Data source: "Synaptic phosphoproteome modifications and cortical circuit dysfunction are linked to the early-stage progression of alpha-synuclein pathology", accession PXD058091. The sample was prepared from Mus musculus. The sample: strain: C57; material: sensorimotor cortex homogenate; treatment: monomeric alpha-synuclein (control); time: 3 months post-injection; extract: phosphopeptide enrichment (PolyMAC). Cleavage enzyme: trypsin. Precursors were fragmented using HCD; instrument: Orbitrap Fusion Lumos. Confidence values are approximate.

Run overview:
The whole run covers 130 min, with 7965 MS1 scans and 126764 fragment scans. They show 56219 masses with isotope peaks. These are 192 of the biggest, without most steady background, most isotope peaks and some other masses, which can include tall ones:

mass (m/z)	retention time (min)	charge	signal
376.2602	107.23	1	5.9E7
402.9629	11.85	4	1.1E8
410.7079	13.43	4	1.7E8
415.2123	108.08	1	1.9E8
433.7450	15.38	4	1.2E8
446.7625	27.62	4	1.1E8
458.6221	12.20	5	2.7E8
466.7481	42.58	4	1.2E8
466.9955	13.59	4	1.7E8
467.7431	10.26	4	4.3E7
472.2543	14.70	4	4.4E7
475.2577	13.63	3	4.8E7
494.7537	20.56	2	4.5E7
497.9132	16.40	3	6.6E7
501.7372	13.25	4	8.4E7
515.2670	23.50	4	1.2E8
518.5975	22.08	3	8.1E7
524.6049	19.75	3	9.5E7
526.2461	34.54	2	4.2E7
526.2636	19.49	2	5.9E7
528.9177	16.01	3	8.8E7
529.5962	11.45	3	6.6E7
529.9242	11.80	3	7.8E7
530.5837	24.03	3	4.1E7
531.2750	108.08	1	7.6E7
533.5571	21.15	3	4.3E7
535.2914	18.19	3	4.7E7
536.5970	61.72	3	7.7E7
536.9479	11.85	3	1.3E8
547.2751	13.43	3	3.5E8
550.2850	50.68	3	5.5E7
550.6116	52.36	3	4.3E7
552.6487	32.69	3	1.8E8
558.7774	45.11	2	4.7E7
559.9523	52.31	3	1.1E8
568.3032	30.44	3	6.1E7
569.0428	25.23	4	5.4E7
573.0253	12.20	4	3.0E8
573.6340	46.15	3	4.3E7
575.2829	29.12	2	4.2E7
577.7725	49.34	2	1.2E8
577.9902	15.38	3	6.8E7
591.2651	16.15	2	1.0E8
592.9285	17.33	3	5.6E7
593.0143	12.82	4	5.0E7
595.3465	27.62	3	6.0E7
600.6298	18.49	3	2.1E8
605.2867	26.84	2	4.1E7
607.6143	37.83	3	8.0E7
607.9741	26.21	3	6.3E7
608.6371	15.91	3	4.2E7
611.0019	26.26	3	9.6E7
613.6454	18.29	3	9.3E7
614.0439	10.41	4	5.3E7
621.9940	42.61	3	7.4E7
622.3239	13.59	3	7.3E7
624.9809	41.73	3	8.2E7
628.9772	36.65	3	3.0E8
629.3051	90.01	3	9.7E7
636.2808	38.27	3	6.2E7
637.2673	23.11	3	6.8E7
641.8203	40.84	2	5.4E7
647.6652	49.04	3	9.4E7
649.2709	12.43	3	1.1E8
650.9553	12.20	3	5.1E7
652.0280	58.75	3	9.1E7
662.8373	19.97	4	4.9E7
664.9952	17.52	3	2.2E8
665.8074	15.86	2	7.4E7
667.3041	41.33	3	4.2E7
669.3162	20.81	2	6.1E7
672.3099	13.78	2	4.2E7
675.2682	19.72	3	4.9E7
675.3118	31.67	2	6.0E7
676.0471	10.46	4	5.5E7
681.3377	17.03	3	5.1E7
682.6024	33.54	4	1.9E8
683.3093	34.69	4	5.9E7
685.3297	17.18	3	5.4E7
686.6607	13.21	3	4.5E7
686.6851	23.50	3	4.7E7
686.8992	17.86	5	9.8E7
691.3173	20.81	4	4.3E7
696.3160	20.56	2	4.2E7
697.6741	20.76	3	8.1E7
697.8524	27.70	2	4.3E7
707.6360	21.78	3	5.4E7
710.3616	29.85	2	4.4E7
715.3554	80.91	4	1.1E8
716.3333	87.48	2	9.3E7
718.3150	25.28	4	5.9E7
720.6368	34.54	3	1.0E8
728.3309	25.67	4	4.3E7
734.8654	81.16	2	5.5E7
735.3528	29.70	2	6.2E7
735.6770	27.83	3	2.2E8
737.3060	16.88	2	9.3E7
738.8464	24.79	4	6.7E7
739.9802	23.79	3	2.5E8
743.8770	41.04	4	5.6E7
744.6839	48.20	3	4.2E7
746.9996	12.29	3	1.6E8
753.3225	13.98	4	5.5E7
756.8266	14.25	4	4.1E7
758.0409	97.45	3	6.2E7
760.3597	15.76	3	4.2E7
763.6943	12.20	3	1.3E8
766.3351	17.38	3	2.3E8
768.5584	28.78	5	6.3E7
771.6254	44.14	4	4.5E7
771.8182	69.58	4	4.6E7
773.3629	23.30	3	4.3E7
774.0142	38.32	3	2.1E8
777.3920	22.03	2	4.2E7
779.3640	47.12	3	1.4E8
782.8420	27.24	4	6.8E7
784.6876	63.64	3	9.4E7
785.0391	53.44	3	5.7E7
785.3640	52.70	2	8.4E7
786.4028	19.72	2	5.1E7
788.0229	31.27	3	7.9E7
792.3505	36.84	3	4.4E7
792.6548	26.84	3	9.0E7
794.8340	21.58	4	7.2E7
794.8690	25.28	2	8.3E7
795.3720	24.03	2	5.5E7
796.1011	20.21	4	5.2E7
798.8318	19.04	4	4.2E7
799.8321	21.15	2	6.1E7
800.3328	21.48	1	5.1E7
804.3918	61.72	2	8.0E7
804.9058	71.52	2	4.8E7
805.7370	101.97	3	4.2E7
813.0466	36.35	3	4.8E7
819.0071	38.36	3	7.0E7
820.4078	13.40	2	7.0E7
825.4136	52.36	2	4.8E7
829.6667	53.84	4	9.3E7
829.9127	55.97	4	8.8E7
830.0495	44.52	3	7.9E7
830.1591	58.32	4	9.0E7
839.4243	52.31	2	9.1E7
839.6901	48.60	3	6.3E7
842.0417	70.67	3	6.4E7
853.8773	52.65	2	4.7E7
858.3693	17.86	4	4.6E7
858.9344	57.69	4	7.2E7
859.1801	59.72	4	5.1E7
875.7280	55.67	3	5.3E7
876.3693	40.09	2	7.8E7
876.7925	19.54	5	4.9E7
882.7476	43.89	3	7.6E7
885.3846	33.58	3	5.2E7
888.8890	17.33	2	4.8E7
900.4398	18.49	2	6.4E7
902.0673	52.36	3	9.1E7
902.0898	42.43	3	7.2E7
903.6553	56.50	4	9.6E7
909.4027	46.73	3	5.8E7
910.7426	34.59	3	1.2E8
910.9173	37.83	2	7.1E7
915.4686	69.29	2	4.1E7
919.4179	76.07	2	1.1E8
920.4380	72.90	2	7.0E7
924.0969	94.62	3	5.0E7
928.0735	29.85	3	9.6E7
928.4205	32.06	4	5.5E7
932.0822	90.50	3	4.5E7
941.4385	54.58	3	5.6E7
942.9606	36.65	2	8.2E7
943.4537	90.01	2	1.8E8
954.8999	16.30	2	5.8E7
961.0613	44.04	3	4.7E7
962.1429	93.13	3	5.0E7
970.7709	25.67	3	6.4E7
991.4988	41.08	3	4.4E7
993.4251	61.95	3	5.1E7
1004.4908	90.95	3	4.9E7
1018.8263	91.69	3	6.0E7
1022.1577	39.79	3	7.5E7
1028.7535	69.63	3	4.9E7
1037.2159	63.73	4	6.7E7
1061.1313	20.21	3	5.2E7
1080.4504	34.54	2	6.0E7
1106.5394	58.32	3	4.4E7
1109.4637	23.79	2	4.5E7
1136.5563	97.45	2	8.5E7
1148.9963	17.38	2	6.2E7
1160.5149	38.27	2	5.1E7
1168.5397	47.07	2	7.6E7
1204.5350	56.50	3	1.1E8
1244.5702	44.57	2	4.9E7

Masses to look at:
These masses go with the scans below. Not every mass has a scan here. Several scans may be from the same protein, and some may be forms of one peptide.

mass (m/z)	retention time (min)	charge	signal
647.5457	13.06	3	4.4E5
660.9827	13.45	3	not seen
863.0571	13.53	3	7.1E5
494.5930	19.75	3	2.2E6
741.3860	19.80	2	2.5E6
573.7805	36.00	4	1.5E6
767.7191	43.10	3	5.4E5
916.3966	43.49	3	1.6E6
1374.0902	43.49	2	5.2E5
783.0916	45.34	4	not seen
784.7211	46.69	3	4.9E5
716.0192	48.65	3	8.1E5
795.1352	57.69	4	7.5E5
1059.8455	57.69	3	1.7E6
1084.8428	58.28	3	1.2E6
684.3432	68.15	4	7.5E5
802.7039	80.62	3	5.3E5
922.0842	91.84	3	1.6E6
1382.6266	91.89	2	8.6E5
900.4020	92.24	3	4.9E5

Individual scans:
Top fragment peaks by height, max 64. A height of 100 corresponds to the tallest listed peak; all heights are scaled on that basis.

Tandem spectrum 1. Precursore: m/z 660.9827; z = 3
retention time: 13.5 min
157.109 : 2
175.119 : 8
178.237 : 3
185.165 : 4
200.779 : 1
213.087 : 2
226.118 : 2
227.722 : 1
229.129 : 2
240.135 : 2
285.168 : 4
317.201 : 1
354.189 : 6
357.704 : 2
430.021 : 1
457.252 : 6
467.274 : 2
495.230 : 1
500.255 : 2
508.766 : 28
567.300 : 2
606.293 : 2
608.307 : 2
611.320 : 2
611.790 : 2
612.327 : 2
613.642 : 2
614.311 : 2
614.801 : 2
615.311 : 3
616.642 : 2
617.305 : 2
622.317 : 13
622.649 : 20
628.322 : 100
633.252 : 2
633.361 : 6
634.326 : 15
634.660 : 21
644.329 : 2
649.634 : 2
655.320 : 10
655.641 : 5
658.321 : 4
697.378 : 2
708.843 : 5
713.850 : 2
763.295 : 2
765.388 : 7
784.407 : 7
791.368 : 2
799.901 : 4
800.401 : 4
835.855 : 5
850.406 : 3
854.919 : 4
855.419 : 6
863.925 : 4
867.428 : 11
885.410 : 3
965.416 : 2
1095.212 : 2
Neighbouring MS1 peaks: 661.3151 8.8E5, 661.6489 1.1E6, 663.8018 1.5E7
Shortlist:
1. RQS[Phospho]LTSPDSQSTRPANR: very strong, 99%
From: HECT-type E3 ubiquitin transferase (Herc1, E9PZP8)
Peak annotations: y1-H2O 157.109 | y1 175.119 | int(PD) 213.087 | y4 2+ 229.129 | b2 285.168 | b3-H3PO4 354.189 | y6 2+ 357.704 | y4 457.252 | b4-H3PO4 467.274 | y9-NH3 2+ 500.255 | y9 2+ 508.766 | y11-NH3 2+ 606.293 | y11 2+ 614.801 | precursor-H3PO4 3+ 628.322 | y12 2+ 658.321 | y6-NH3 697.378 | y13 2+ 708.843 | b13-H3PO4 2+ 713.850 | y14 2+ 765.388 | y7-NH3 784.407 | y15-H3PO4 2+ 799.901 | y15-H3PO4 2+ M+1 800.401 | b16-H3PO4 2+ 854.919 | b16-H3PO4 2+ M+1 855.419 | y16-H3PO4 2+ 863.925 | b8-H3PO4 867.428 | b8 965.416

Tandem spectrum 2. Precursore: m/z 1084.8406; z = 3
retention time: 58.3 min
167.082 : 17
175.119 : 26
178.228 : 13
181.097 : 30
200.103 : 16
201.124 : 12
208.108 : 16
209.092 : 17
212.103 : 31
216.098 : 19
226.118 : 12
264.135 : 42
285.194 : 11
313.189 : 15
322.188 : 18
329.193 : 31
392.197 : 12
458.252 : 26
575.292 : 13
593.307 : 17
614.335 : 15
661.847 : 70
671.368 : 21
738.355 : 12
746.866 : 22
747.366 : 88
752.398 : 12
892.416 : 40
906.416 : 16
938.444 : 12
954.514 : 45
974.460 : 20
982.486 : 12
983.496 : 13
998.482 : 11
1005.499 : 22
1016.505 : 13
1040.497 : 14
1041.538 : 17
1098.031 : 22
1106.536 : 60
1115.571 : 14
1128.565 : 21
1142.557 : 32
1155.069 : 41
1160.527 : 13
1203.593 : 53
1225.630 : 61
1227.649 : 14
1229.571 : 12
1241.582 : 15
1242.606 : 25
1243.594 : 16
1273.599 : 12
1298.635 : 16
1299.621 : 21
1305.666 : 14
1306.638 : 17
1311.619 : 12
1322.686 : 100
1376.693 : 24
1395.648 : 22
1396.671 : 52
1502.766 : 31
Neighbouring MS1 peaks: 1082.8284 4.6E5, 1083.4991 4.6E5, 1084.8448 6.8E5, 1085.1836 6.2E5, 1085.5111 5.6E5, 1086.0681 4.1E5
Shortlist:
1. GTPVHTPKES[Phospho]PAGTPNPT[Phospho]PPSSPSVGGVPWR at M+1: very weak, 30%
2. GTPVHTPKESPAGT[Phospho]PNPT[Phospho]PPSSPSVGGVPWR at M+1: very weak, 20%
3. GTPVHTPKES[Phospho]PAGT[Phospho]PNPTPPSSPSVGGVPWR at M+1: very weak, 15%
4. GTPVHT[Phospho]PKESPAGTPNPT[Phospho]PPSSPSVGGVPWR at M+1: very weak, 5%
Too few site-determining ions to place the modification firmly.
From: BR serine/threonine kinase 2 (Brsk2, G3UWV4), if the peptide is right
Peak annotations (top candidate): y1 175.119 | int(PAG) 226.118 | int(VGGV) 313.189 | y3 458.252 | b6-H2O 575.292 | b6 593.307 | y5 614.335 | y13 2+ 661.847 | y6 671.368 | y17 2+ 906.416 | y9 954.514 | b10-H3PO4 1016.505 | y10 1041.538 | y11 1128.565 | y12 1225.630 | y13-NH3 1305.666 | y13 1322.686 | y15-H3PO4 1502.766

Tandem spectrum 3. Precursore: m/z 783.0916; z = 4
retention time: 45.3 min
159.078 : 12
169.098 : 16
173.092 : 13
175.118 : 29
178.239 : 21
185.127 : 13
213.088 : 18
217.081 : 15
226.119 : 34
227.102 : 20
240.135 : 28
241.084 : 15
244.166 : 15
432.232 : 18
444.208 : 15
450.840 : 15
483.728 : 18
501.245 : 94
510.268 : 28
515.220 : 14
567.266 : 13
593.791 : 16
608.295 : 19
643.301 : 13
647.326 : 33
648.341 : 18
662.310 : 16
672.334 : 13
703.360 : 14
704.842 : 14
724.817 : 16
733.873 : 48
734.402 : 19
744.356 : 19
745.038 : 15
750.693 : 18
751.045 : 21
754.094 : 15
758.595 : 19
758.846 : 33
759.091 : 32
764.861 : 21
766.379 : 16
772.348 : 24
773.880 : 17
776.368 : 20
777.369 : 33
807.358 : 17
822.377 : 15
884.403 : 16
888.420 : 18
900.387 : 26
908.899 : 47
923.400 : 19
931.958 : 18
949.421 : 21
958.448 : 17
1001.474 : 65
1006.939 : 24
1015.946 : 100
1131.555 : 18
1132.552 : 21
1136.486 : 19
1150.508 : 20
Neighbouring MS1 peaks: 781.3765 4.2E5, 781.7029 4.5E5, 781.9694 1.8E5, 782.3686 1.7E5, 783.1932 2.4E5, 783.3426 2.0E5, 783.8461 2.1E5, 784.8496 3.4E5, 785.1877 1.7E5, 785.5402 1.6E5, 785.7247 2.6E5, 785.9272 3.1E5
Shortlist:
1. S[Phospho]SSRDRWITDNQDSADVDPQEHSFTR: weak, 45%
2. SS[Phospho]SRDRWITDNQDSADVDPQEHSFTR: very weak, 20%
3. SSS[Phospho]RDRWITDNQDSADVDPQEHSFTR: very weak, 20%
Too few site-determining ions to place the modification firmly.
From: HECT-type E3 ubiquitin transferase (Herc1, E9PZP8)
Peak annotations (top candidate): y1 175.118 | y11 3+ 444.208 | y8 2+ 501.245 | y4 510.268 | b5-H3PO4 515.220 | b10-H3PO4 2+ 593.791 | y10 2+ 608.295 | y5 647.326 | precursor-H3PO4 4+ 758.595 | precursor-H3PO4 4+ M+1 758.846 | precursor-H3PO4 4+ M+2 759.091 | b13-H3PO4 2+ 772.348 | y6 776.368 | b15 2+ 900.387 | b16-H3PO4 2+ 908.899 | y16 2+ 923.400 | b17-H3PO4 2+ 958.448 | y8 1001.474 | b18-H3PO4 2+ 1015.946

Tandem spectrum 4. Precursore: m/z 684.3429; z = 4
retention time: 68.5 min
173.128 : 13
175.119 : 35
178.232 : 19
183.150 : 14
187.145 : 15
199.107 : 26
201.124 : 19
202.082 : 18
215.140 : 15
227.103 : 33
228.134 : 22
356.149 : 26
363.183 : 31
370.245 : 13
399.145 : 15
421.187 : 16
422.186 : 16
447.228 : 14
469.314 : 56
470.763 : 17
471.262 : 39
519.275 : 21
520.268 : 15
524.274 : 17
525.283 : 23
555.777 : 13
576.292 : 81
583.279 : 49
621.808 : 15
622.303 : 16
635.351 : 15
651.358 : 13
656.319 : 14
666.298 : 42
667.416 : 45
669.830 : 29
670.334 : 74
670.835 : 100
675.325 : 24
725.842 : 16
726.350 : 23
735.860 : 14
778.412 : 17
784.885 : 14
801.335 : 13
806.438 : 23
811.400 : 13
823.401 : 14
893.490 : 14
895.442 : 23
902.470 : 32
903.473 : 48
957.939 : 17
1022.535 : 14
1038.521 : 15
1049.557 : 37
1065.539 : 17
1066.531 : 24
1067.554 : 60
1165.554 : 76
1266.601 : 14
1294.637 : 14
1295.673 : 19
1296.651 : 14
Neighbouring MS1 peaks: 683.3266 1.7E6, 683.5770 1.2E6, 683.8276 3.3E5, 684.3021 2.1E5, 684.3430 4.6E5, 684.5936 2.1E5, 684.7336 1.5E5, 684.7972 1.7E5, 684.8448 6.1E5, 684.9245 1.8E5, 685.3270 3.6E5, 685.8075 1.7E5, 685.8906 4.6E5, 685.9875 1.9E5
Shortlist:
1. KLQVPTPEEMSNLTPESS[Phospho]PELAKK at M+1: very weak, 30%
2. KLQVPTPEEMSNLTPES[Phospho]SPELAKK at M+1: very weak, 15%
Too few site-determining ions to place the modification firmly.
From: BR serine/threonine kinase 2 (Brsk2, G3UWV4), if the peptide is right
Peak annotations (top candidate): b3 370.245 | b4 469.314 | y10 2+ 583.279 | b6 667.416 | y10 1165.554 | y11 1266.601

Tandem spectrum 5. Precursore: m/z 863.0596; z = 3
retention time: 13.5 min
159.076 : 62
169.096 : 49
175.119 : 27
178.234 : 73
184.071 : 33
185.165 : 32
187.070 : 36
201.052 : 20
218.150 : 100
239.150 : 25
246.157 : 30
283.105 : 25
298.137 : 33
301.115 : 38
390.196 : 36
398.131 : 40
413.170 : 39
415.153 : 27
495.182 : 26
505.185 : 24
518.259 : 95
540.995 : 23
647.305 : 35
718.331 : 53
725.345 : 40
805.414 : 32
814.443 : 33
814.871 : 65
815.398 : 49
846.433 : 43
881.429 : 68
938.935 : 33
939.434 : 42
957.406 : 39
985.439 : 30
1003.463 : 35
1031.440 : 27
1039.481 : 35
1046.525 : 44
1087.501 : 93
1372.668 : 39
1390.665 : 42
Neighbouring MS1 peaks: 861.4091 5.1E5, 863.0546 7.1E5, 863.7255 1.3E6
Shortlist:
1. DANNPAENGDAKTDQAQ[Deamidated]KAEGAGDAK: weak, 50%
2. DANNPAEN[Deamidated]GDAKTDQAQKAEGAGDAK: very weak, 20%
3. DANNPAENGDAKTDQ[Deamidated]AQKAEGAGDAK: very weak, 10%
4. DANNPAENGDAKTDQAQKAEGAGDAK at M+1: very weak, 5%
From: Non-histone chromosomal protein HMG-17 (Hmgn2, P09602)
Peak annotations (top candidate): a2 159.076 | int(PA) 169.096 | b2 187.070 | y2 218.150 | b3-H2O 283.105 | b3 301.115 | y4 390.196 | b4-NH3 398.131 | b4 415.153 | b5-NH3 495.182 | y6 518.259 | y7 647.305 | y8 718.331 | y9 846.433 | y18 2+ 881.429 | y11 1046.525 | y14 1390.665

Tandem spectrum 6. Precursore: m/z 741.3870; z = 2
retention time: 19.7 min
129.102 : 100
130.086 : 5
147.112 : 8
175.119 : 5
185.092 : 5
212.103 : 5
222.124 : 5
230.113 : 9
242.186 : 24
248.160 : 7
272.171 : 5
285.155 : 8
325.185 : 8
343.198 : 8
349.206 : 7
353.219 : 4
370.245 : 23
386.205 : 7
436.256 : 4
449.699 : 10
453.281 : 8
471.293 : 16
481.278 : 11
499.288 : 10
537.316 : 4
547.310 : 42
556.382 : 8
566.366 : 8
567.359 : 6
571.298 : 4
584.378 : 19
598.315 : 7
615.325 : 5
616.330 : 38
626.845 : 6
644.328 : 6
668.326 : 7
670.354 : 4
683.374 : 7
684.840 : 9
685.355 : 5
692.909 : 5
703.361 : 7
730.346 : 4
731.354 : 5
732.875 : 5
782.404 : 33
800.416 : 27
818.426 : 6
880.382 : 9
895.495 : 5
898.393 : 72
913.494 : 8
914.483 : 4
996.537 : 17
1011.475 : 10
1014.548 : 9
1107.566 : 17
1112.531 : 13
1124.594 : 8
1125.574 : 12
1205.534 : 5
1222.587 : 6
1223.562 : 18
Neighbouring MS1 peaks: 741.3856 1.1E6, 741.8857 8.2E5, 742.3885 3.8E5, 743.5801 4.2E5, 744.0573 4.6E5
Shortlist:
1. IKQTLPSS[Phospho]PTTTK: strong, 90%
2. IKQTLPS[Phospho]SPTTTK: very weak, 5%
Too few site-determining ions to place the modification firmly.
From: RNA-binding protein Nova-1 (Nova1, Q9JKN6)
Peak annotations (top candidate): y1-H2O 129.102 | y1-NH3 130.086 | y1 147.112 | int(PS) 185.092 | int(QT-H2O) 212.103 | int(QT) 230.113 | b2 242.186 | y2 248.160 | int(QTL-H2O) 325.185 | int(QTL) 343.198 | y3 349.206 | b3-NH3 353.219 | b3 370.245 | y8 2+ 449.699 | b4-H2O 453.281 | b4 471.293 | y5 547.310 | a5 556.382 | b5-H2O 566.366 | b5 584.378 | y6-H3PO4 616.330 | b12 2+ 668.326 | y12 2+ 684.840 | y7-H3PO4 703.361 | precursor-NH3 2+ 732.875 | y8-H3PO4 800.416 | y8-H2O 880.382 | y8 898.393 | y9-H3PO4 913.494 | y9 1011.475 | y10-H3PO4 1014.548 | y10 1112.531 | y11-H2O 1222.587 | y11-NH3 1223.562

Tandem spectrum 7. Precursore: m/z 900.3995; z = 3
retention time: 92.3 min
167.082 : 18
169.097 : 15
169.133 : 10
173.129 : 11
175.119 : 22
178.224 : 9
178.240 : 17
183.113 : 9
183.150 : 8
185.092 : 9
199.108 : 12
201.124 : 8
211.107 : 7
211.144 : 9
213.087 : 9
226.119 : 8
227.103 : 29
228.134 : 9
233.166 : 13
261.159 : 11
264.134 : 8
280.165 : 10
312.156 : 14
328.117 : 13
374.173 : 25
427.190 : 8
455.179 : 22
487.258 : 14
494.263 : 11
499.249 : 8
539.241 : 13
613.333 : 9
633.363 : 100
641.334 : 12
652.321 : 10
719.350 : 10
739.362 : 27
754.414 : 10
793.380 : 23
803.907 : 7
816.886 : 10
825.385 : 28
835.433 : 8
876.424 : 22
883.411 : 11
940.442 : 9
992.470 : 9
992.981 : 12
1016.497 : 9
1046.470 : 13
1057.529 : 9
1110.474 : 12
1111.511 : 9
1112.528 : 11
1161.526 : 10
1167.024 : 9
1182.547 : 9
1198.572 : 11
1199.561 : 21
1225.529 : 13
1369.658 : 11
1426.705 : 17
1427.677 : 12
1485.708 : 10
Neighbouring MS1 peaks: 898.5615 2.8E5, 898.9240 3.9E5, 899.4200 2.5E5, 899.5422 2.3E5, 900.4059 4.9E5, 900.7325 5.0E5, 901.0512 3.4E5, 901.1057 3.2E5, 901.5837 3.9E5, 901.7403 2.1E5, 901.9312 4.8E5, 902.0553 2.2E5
Shortlist:
1. S[Phospho]LPSLEDIDPDVLDSM[Oxidation]HSLGC[Carbamidomethyl]FR: weak, 60%
2. SLPS[Phospho]LEDIDPDVLDSM[Oxidation]HSLGC[Carbamidomethyl]FR: very weak, 25%
Too few site-determining ions to place the modification firmly.
From: BR serine/threonine kinase 2 (Brsk2, G3UWV4)
Peak annotations (top candidate): y1 175.119 | b2-H3PO4 183.113 | b3-H3PO4 280.165 | y4 539.241 | y5 652.321 | y6 739.362 | y14-CH4SO 2+ 793.380 | y14 2+ 825.385 | y7 876.424 | y9 1110.474 | y20 2+ 1161.526 | y10 1225.529

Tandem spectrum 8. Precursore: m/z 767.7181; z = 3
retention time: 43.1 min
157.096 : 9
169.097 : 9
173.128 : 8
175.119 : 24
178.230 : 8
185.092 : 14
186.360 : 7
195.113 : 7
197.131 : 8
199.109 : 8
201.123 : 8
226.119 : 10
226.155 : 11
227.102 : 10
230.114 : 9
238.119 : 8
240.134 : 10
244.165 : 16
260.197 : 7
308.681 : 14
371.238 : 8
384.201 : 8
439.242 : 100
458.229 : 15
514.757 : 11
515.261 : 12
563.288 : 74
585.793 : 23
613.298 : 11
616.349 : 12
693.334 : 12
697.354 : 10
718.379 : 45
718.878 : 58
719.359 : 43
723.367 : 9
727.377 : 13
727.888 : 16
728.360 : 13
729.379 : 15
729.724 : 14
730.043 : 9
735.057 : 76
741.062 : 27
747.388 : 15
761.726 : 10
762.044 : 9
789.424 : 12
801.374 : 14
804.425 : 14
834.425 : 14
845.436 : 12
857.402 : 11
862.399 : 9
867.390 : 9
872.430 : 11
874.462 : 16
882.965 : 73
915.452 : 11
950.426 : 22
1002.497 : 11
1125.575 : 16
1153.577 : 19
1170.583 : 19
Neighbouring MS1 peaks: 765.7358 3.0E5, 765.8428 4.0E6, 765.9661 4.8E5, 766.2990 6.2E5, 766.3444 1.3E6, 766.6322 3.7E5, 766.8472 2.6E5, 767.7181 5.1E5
Shortlist:
1. RAQT[Phospho]PPISSLPASPSDEVGRR: strong, 90%
From: HECT-type E3 ubiquitin transferase (Herc1, E9PZP8)
Peak annotations: int(VG) 157.096 | int(PA) 169.097 | int(IS-CO) 173.128 | y1 175.119 | int(SP) 185.092 | int(PP) 195.113 | int(IS) 201.123 | y5 2+ 308.681 | b4-H3PO4 439.242 | y8 2+ 458.229 | y11 2+ 585.793 | y5 616.349 | y14 2+ 729.379 | precursor-H3PO4 3+ 735.057 | precursor-H2O 3+ 761.726 | precursor-NH3 3+ 762.044 | y7-NH3 801.374 | y16 2+ 834.425 | y17-NH3 2+ 874.462 | y17 2+ 882.965 | y8 915.452 | y9 1002.497 | y11-NH3 1153.577 | y11 1170.583

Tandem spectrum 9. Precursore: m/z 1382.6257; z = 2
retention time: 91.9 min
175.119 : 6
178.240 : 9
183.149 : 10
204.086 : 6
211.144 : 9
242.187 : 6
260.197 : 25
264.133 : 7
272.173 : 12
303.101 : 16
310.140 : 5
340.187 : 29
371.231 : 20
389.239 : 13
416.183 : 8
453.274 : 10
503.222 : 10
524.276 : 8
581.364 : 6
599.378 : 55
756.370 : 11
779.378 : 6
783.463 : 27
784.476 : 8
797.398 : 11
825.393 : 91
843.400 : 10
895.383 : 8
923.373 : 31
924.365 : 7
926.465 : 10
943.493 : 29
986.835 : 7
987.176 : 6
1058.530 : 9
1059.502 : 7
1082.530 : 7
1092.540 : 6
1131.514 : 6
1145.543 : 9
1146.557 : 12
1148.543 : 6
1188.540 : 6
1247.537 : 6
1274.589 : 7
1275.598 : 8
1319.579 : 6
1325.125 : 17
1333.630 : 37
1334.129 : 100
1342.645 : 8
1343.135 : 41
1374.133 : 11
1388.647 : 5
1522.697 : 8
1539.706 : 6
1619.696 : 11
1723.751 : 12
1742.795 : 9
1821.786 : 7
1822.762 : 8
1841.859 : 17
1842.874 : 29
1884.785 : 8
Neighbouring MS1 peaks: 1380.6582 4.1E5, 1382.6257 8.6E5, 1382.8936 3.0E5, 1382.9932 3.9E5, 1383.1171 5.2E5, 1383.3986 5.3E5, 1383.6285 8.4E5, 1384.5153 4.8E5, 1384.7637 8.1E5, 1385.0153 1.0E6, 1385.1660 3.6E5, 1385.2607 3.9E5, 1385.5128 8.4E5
Shortlist:
1. [Acetyl]-MELSPRS[Phospho]PPEMLESDC[Carbamidomethyl]PSPLELK: very strong, 99%
From: Dual specificity calcium/calmodulin-dependent 3',5'-cyclic nucleotide phosphodiesterase 1B (Pde1b, Q01065)
Peak annotations: int(PL-CO) 183.149 | int(PL) 211.144 | y2-H2O 242.187 | y2 260.197 | b2 303.101 | int(PLE) 340.187 | y3-H2O 371.231 | y3 389.239 | b3 416.183 | int(PLEL) 453.274 | b4 503.222 | int(PSPLE) 524.276 | y5-H2O 581.364 | y5 599.378 | b6 756.370 | y7 783.463 | b7-H3PO4 825.393 | b7 923.373 | y8-NH3 926.465 | y8 943.493 | y9 1058.530 | y19-H3PO4 2+ 1082.530 | y19 2+ 1131.514 | y10 1145.543 | b10-H3PO4 1148.543 | y11 1274.589 | y11 M+1 1275.598 | precursor-H3PO4 2+ 1333.630 | precursor-H3PO4 2+ M+1 1334.129 | b13 1619.696 | b15-H3PO4 1723.751 | y16 1841.859 | y16 M+1 1842.874

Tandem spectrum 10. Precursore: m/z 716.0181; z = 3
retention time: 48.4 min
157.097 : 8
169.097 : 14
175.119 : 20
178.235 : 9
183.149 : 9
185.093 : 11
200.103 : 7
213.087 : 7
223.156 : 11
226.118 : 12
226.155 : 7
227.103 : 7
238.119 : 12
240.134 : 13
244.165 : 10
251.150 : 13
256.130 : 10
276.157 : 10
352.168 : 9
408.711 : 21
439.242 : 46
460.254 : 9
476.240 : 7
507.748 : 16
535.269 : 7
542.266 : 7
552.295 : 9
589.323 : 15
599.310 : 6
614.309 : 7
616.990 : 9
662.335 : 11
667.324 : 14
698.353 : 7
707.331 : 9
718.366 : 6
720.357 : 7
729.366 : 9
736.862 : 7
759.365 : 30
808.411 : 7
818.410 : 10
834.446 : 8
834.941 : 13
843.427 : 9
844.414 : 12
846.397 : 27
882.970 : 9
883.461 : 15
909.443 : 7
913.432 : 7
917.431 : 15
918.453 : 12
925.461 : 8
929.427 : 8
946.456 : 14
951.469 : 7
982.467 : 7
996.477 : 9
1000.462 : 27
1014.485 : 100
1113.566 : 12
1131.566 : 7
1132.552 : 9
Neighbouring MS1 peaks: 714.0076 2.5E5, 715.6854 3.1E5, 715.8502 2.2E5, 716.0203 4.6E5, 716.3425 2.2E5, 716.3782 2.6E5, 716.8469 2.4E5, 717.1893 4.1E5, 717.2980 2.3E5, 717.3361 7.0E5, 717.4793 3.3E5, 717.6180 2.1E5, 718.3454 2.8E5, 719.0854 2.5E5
Shortlist:
1. RAQT[Phospho]PPISSLPASPSDEVGR at M+1: strong, 90%
From: HECT-type E3 ubiquitin transferase (Herc1, E9PZP8)
Peak annotations: int(VG) 157.097 | int(PA) 169.097 | y1 175.119 | int(SP) 185.093 | int(AQ) 200.103 | int(PAS-H2O) 238.119 | int(PAS) 256.130 | b4-H3PO4 439.242 | y4 460.254 | y10 2+ 507.748 | y7 759.365 | b7 844.414 | y8 846.397 | b8-H2O 913.432 | y9 917.431 | y10-H2O 996.477 | b9-H2O 1000.462 | y10 1014.485 | b10-H2O 1113.566 | b10 1131.566

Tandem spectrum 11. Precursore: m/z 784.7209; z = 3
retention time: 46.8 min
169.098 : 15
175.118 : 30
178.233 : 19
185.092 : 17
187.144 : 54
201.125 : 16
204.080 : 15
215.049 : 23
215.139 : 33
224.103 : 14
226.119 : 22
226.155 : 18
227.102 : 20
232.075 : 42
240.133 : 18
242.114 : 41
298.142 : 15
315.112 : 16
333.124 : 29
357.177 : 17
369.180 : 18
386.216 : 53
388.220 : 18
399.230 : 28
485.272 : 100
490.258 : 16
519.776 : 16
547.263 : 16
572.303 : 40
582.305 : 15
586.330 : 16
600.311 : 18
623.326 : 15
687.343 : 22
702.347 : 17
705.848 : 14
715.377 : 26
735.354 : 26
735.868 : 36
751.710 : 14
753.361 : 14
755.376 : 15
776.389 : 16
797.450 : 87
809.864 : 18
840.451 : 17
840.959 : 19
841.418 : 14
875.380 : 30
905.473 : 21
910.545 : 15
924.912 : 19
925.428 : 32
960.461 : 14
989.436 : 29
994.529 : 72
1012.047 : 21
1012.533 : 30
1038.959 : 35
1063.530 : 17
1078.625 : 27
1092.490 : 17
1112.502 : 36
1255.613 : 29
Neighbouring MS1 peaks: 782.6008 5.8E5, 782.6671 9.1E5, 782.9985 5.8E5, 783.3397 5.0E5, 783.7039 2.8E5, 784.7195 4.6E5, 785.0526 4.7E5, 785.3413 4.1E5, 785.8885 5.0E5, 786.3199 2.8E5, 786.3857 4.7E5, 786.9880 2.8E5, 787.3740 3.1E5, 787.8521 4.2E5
Shortlist:
1. AC[Carbamidomethyl]TLELGPHQS[Phospho]PALPKSPPGSK: very strong, 99%
From: FERM, ARHGEF and pleckstrin domain-containing protein 1 (Farp1, F8VPU2)
Peak annotations: a2 204.080 | int(PGS-H2O) 224.103 | b2 232.075 | int(PGS) 242.114 | b3-H2O 315.112 | b3 333.124 | y4 388.220 | y8 2+ 399.230 | y5 485.272 | y6 572.303 | y13 2+ 687.343 | y8 797.450 | y9 910.545 | b17-H2O 2+ 925.428 | y20-H3PO4 2+ 1012.047 | y11 1078.625

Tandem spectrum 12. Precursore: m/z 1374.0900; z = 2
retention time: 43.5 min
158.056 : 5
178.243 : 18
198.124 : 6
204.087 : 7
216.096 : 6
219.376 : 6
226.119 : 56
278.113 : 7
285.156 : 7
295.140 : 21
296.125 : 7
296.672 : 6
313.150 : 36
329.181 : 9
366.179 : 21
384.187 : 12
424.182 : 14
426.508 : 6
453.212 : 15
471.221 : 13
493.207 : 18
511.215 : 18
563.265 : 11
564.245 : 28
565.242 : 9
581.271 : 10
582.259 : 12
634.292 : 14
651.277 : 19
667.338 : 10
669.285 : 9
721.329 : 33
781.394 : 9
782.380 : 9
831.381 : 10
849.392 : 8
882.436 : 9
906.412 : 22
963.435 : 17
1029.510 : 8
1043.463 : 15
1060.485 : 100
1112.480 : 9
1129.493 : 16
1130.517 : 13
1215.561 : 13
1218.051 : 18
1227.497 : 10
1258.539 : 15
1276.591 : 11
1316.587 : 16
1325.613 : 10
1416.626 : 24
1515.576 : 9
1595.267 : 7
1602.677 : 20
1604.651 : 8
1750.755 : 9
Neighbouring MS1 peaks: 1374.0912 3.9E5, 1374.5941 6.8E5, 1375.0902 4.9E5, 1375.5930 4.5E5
Shortlist:
1. QSPQSASLTFGEGTES[Phospho]PGGQSC[Carbamidomethyl]QQAK: strong, 90%
From: FERM, ARHGEF and pleckstrin domain-containing protein 1 (Farp1, F8VPU2)
Peak annotations: int(PQ-CO) 198.124 | b2 216.096 | int(PQ) 226.119 | a3 285.156 | b3-H2O 295.140 | b3-NH3 296.125 | b3 313.150 | y3-NH3 329.181 | int(PQSA) 384.187 | b4-NH3 424.182 | int(PQSAS) 471.221 | b5-NH3 511.215 | b6-H2O 581.271 | b6-NH3 582.259 | y5 634.292 | b7-NH3 669.285 | y6 721.329 | b8-H2O 781.394 | b8-NH3 782.380 | y7-H2O 831.381 | y7 849.392 | b9-H2O 882.436 | y8 906.412 | y9 963.435 | b10-H2O 1029.510 | y10-NH3 1043.463 | y10 1060.485 | y11-H3PO4 1129.493 | b12-H2O 1215.561 | y11 1227.497 | y12-H3PO4 1258.539 | y14-H3PO4 1416.626 | y16-H3PO4 1602.677

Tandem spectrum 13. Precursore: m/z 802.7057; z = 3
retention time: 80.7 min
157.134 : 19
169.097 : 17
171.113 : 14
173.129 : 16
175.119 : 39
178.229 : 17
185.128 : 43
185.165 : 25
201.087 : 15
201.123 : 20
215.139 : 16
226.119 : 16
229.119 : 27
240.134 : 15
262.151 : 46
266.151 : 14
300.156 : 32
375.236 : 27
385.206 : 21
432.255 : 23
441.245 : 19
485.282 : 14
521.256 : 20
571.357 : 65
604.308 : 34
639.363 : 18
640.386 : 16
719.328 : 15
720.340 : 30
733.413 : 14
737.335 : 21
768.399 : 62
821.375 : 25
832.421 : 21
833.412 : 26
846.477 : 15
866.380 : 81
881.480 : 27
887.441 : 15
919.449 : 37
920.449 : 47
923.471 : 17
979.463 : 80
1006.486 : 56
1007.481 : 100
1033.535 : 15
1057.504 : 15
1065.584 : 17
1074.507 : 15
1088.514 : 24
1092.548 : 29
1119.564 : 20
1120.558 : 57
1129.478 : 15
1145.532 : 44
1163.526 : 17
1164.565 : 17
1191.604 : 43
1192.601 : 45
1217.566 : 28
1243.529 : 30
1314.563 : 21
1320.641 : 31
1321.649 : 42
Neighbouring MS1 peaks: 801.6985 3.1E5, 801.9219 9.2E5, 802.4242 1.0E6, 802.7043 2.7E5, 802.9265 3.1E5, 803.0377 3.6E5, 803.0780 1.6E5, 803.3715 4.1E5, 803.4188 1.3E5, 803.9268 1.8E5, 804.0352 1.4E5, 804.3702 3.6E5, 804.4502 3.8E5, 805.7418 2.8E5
Shortlist:
1. GRSGS[Phospho]IVELLAGGGSSC[Carbamidomethyl]S[Phospho]PVLSR: moderate, 65%
2. GRS[Phospho]GSIVELLAGGGSSC[Carbamidomethyl]S[Phospho]PVLSR: very weak, 25%
Too few site-determining ions to place the modification firmly.
From: Huntingtin (Htt, P42859)
Peak annotations (top candidate): y1 175.119 | y2 262.151 | y3 375.236 | b9-H3PO4 2+ 441.245 | y5 571.357 | b7-H3PO4 639.363 | y6-H3PO4 640.386 | b7-H2O 719.328 | y6-H2O 720.340 | b7 737.335 | b8-H3PO4 768.399 | b8 866.380 | b9-H3PO4 881.480 | y8-H3PO4 887.441 | b9 979.463 | y11-H3PO4 1088.514 | b10 1092.548 | y10 1129.478 | y12-H3PO4 1145.532 | y12 1243.529 | y13 1314.563
Probable co-eluting peptide: LAVEALSSLDGDLSGR, charge 2, m/z 801.92; its peaks: b2 185.128 | y4 432.255 | y6 604.308 | y8 832.421 | y9 919.449 | y10 1006.486 | y11 1119.564

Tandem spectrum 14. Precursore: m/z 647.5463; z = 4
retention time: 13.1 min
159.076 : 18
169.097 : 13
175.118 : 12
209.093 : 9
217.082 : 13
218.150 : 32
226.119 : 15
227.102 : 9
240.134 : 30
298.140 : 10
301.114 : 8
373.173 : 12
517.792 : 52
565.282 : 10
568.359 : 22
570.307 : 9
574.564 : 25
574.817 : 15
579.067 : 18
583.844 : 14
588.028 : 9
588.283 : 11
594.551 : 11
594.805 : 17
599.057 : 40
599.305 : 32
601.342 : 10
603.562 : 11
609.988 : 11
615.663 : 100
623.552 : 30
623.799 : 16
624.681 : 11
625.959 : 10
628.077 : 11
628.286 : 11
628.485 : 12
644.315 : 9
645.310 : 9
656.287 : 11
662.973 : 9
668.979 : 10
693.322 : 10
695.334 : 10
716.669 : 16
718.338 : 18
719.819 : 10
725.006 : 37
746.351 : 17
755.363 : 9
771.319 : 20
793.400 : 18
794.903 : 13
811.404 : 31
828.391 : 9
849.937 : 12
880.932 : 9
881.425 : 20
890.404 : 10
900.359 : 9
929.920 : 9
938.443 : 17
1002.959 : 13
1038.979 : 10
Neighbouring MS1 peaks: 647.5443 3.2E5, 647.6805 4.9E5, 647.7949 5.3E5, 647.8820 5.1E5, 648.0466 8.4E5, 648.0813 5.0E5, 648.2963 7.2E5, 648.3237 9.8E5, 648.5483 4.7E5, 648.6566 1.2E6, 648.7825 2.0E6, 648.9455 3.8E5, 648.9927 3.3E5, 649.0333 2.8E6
Shortlist:
1. DANNPAEN[Deamidated]GDAKTDQAQKAEGAGDAK: moderate, 75%
From: Non-histone chromosomal protein HMG-17 (Hmgn2, P09602), if the peptide is right
Peak annotations: a2 159.076 | y2 218.150 | int(PAE) 298.140 | b3 301.114 | y4-NH3 373.173 | y19 3+ 625.959 | y20 3+ 668.979 | y14 2+ 695.334 | y8 718.338 | y22 3+ 725.006 | y16 2+ 794.903 | y18 2+ 880.932 | y19-NH3 2+ 929.920 | y19 2+ 938.443 | y20 2+ 1002.959

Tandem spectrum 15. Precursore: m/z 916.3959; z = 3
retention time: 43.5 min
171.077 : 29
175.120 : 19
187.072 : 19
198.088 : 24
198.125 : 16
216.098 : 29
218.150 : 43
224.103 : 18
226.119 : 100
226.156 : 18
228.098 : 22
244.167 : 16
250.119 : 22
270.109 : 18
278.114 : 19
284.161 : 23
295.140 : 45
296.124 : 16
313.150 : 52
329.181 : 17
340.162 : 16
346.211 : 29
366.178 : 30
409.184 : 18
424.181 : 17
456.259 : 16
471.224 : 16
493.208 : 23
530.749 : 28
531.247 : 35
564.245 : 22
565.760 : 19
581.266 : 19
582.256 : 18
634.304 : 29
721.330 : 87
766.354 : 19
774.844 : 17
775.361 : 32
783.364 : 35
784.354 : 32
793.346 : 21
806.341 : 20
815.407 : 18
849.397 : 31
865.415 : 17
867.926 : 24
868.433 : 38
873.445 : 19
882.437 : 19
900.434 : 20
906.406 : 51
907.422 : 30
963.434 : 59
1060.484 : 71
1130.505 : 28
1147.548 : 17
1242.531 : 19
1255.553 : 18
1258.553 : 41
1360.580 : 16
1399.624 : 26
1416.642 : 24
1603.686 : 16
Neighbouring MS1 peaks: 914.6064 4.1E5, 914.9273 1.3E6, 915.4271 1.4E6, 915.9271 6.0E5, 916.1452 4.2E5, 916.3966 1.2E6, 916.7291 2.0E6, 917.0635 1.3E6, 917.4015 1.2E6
The same neutral mass as scan 12, at another charge and at about the same time. Recurring here: scan 12's b2, b3, y5, y6, y7, y8, y9 and y10.
Shortlist:
1. QSPQSASLTFGEGTES[Phospho]PGGQSC[Carbamidomethyl]QQAK: strong, 85%
2. QSPQSASLTFGEGT[Phospho]ESPGGQSC[Carbamidomethyl]QQAK: very weak, 5%
Too few site-determining ions to place the modification firmly.
From: FERM, ARHGEF and pleckstrin domain-containing protein 1 (Farp1, F8VPU2)
Peak annotations (top candidate): int(GE) 187.072 | b2-H2O 198.088 | int(PQ-CO) 198.125 | b2 216.098 | y2 218.150 | int(PQ) 226.119 | b3-H2O 295.140 | b3-NH3 296.124 | b3 313.150 | y3-NH3 329.181 | int(PGGQ) 340.162 | y3 346.211 | b4-NH3 424.181 | y4-H2O 456.259 | y10 2+ 530.749 | y10 2+ M+1 531.247 | b6-H2O 581.266 | b6-NH3 582.256 | y5 634.304 | y6 721.330 | y7 849.397 | b9-H2O 882.437 | b9 900.434 | y8 906.406 | y9 963.434 | y10 1060.484 | y12-H3PO4 1258.553 | y14-H3PO4 1416.642

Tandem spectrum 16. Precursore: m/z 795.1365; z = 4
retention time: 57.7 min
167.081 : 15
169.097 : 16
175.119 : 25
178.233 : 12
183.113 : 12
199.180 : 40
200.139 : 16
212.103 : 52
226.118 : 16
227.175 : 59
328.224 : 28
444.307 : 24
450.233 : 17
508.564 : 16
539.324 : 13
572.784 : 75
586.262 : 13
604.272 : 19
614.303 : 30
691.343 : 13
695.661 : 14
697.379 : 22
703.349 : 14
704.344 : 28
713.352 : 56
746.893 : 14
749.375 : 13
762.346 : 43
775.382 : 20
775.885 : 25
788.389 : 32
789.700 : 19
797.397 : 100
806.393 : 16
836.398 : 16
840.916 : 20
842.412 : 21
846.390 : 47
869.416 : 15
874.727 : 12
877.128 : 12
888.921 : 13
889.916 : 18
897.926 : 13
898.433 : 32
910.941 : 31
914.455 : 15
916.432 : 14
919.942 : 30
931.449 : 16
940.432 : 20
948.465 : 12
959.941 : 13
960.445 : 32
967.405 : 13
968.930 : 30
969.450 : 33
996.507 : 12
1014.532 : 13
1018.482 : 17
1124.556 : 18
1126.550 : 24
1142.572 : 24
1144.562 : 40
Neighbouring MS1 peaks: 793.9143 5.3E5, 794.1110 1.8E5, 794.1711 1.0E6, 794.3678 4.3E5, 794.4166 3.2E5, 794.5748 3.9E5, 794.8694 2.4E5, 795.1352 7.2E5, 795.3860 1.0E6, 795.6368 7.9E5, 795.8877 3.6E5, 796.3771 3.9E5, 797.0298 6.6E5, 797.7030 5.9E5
Shortlist:
1. LLTPNPGYGTQVGTSPAPTT[Phospho]PTEEEDLRR: strong, 95%
From: Mucolipin-1 (Mcoln1, Q99J21)
Peak annotations: int(PA) 169.097 | y1 175.119 | a2 199.180 | int(PN) 212.103 | b2 227.175 | b3 328.224 | y3 444.307 | y12 3+ 508.564 | b5 539.324 | y9 2+ 572.784 | int(PNPGYG) 586.262 | int(PGYGTQ) 604.272 | y10-H3PO4 2+ 614.303 | y12-H3PO4 2+ 713.352 | y12 2+ 762.346 | y14-H3PO4 2+ 797.397 | y15-H3PO4 2+ 840.916 | y14 2+ 846.390 | y15 2+ 889.916 | y17-H3PO4 2+ 919.942 | y16 2+ 940.432 | y17-H2O 2+ 959.941 | y17 2+ 968.930 | b10-H2O 996.507 | b10 1014.532 | y18 2+ 1018.482 | b11-H2O 1124.556 | y9-H2O 1126.550 | b11 1142.572 | y9 1144.562

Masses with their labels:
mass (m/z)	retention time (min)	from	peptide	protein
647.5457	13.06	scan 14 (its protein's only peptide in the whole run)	DANNPAEN[Deamidated]GDAKTDQAQKAEGAGDAK (uncertain)	Hmgn2, if the peptide is right (rests on one peptide)
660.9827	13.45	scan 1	RQS[Phospho]LTSPDSQSTRPANR	Herc1
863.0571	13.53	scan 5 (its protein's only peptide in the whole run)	DANNPAENGDAKTDQAQ[Deamidated]KAEGAGDAK (modification uncertain)	Hmgn2 (rests on one peptide)
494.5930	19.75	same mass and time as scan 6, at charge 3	IKQTLPSS[Phospho]PTTTK (site uncertain)	Nova1
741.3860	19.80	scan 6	IKQTLPSS[Phospho]PTTTK (site uncertain)	Nova1
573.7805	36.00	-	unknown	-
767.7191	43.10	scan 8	RAQT[Phospho]PPISSLPASPSDEVGRR	Herc1
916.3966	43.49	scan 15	QSPQSASLTFGEGTES[Phospho]PGGQSC[Carbamidomethyl]QQAK (site uncertain)	Farp1
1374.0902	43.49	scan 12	QSPQSASLTFGEGTES[Phospho]PGGQSC[Carbamidomethyl]QQAK	Farp1
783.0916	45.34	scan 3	S[Phospho]SSRDRWITDNQDSADVDPQEHSFTR (site uncertain)	Herc1
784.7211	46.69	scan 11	AC[Carbamidomethyl]TLELGPHQS[Phospho]PALPKSPPGSK	Farp1
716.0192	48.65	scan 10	RAQT[Phospho]PPISSLPASPSDEVGR at M+1	Herc1
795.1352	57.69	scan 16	LLTPNPGYGTQVGTSPAPTT[Phospho]PTEEEDLRR	Mcoln1
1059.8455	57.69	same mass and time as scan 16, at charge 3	LLTPNPGYGTQVGTSPAPTT[Phospho]PTEEEDLRR	Mcoln1
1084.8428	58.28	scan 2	GTPVHTPKES[Phospho]PAGTPNPT[Phospho]PPSSPSVGGVPWR at M+1 (only a guess)	Brsk2, if the peptide is right
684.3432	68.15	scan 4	KLQVPTPEEMSNLTPESS[Phospho]PELAKK at M+1 (only a guess)	Brsk2, if the peptide is right
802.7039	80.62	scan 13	GRSGS[Phospho]IVELLAGGGSSC[Carbamidomethyl]S[Phospho]PVLSR (site uncertain)	Htt
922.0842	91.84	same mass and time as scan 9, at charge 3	[Acetyl]-MELSPRS[Phospho]PPEMLESDC[Carbamidomethyl]PSPLELK	Pde1b
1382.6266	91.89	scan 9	[Acetyl]-MELSPRS[Phospho]PPEMLESDC[Carbamidomethyl]PSPLELK	Pde1b
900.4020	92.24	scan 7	S[Phospho]LPSLEDIDPDVLDSM[Oxidation]HSLGC[Carbamidomethyl]FR (site uncertain)	Brsk2

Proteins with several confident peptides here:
- Scans 1, 3, 8 and 10: 4 peptides of HECT-type E3 ubiquitin transferase (Herc1, E9PZP8). These scans cover residues 1320-1345 and 2696-2732 of its 4859 residues.
- Scans 11, 12 and 15: 2 peptides of FERM, ARHGEF and pleckstrin domain-containing protein 1 (Farp1, F8VPU2). These scans cover residues 388-413 and 417-438 of its 1048 residues.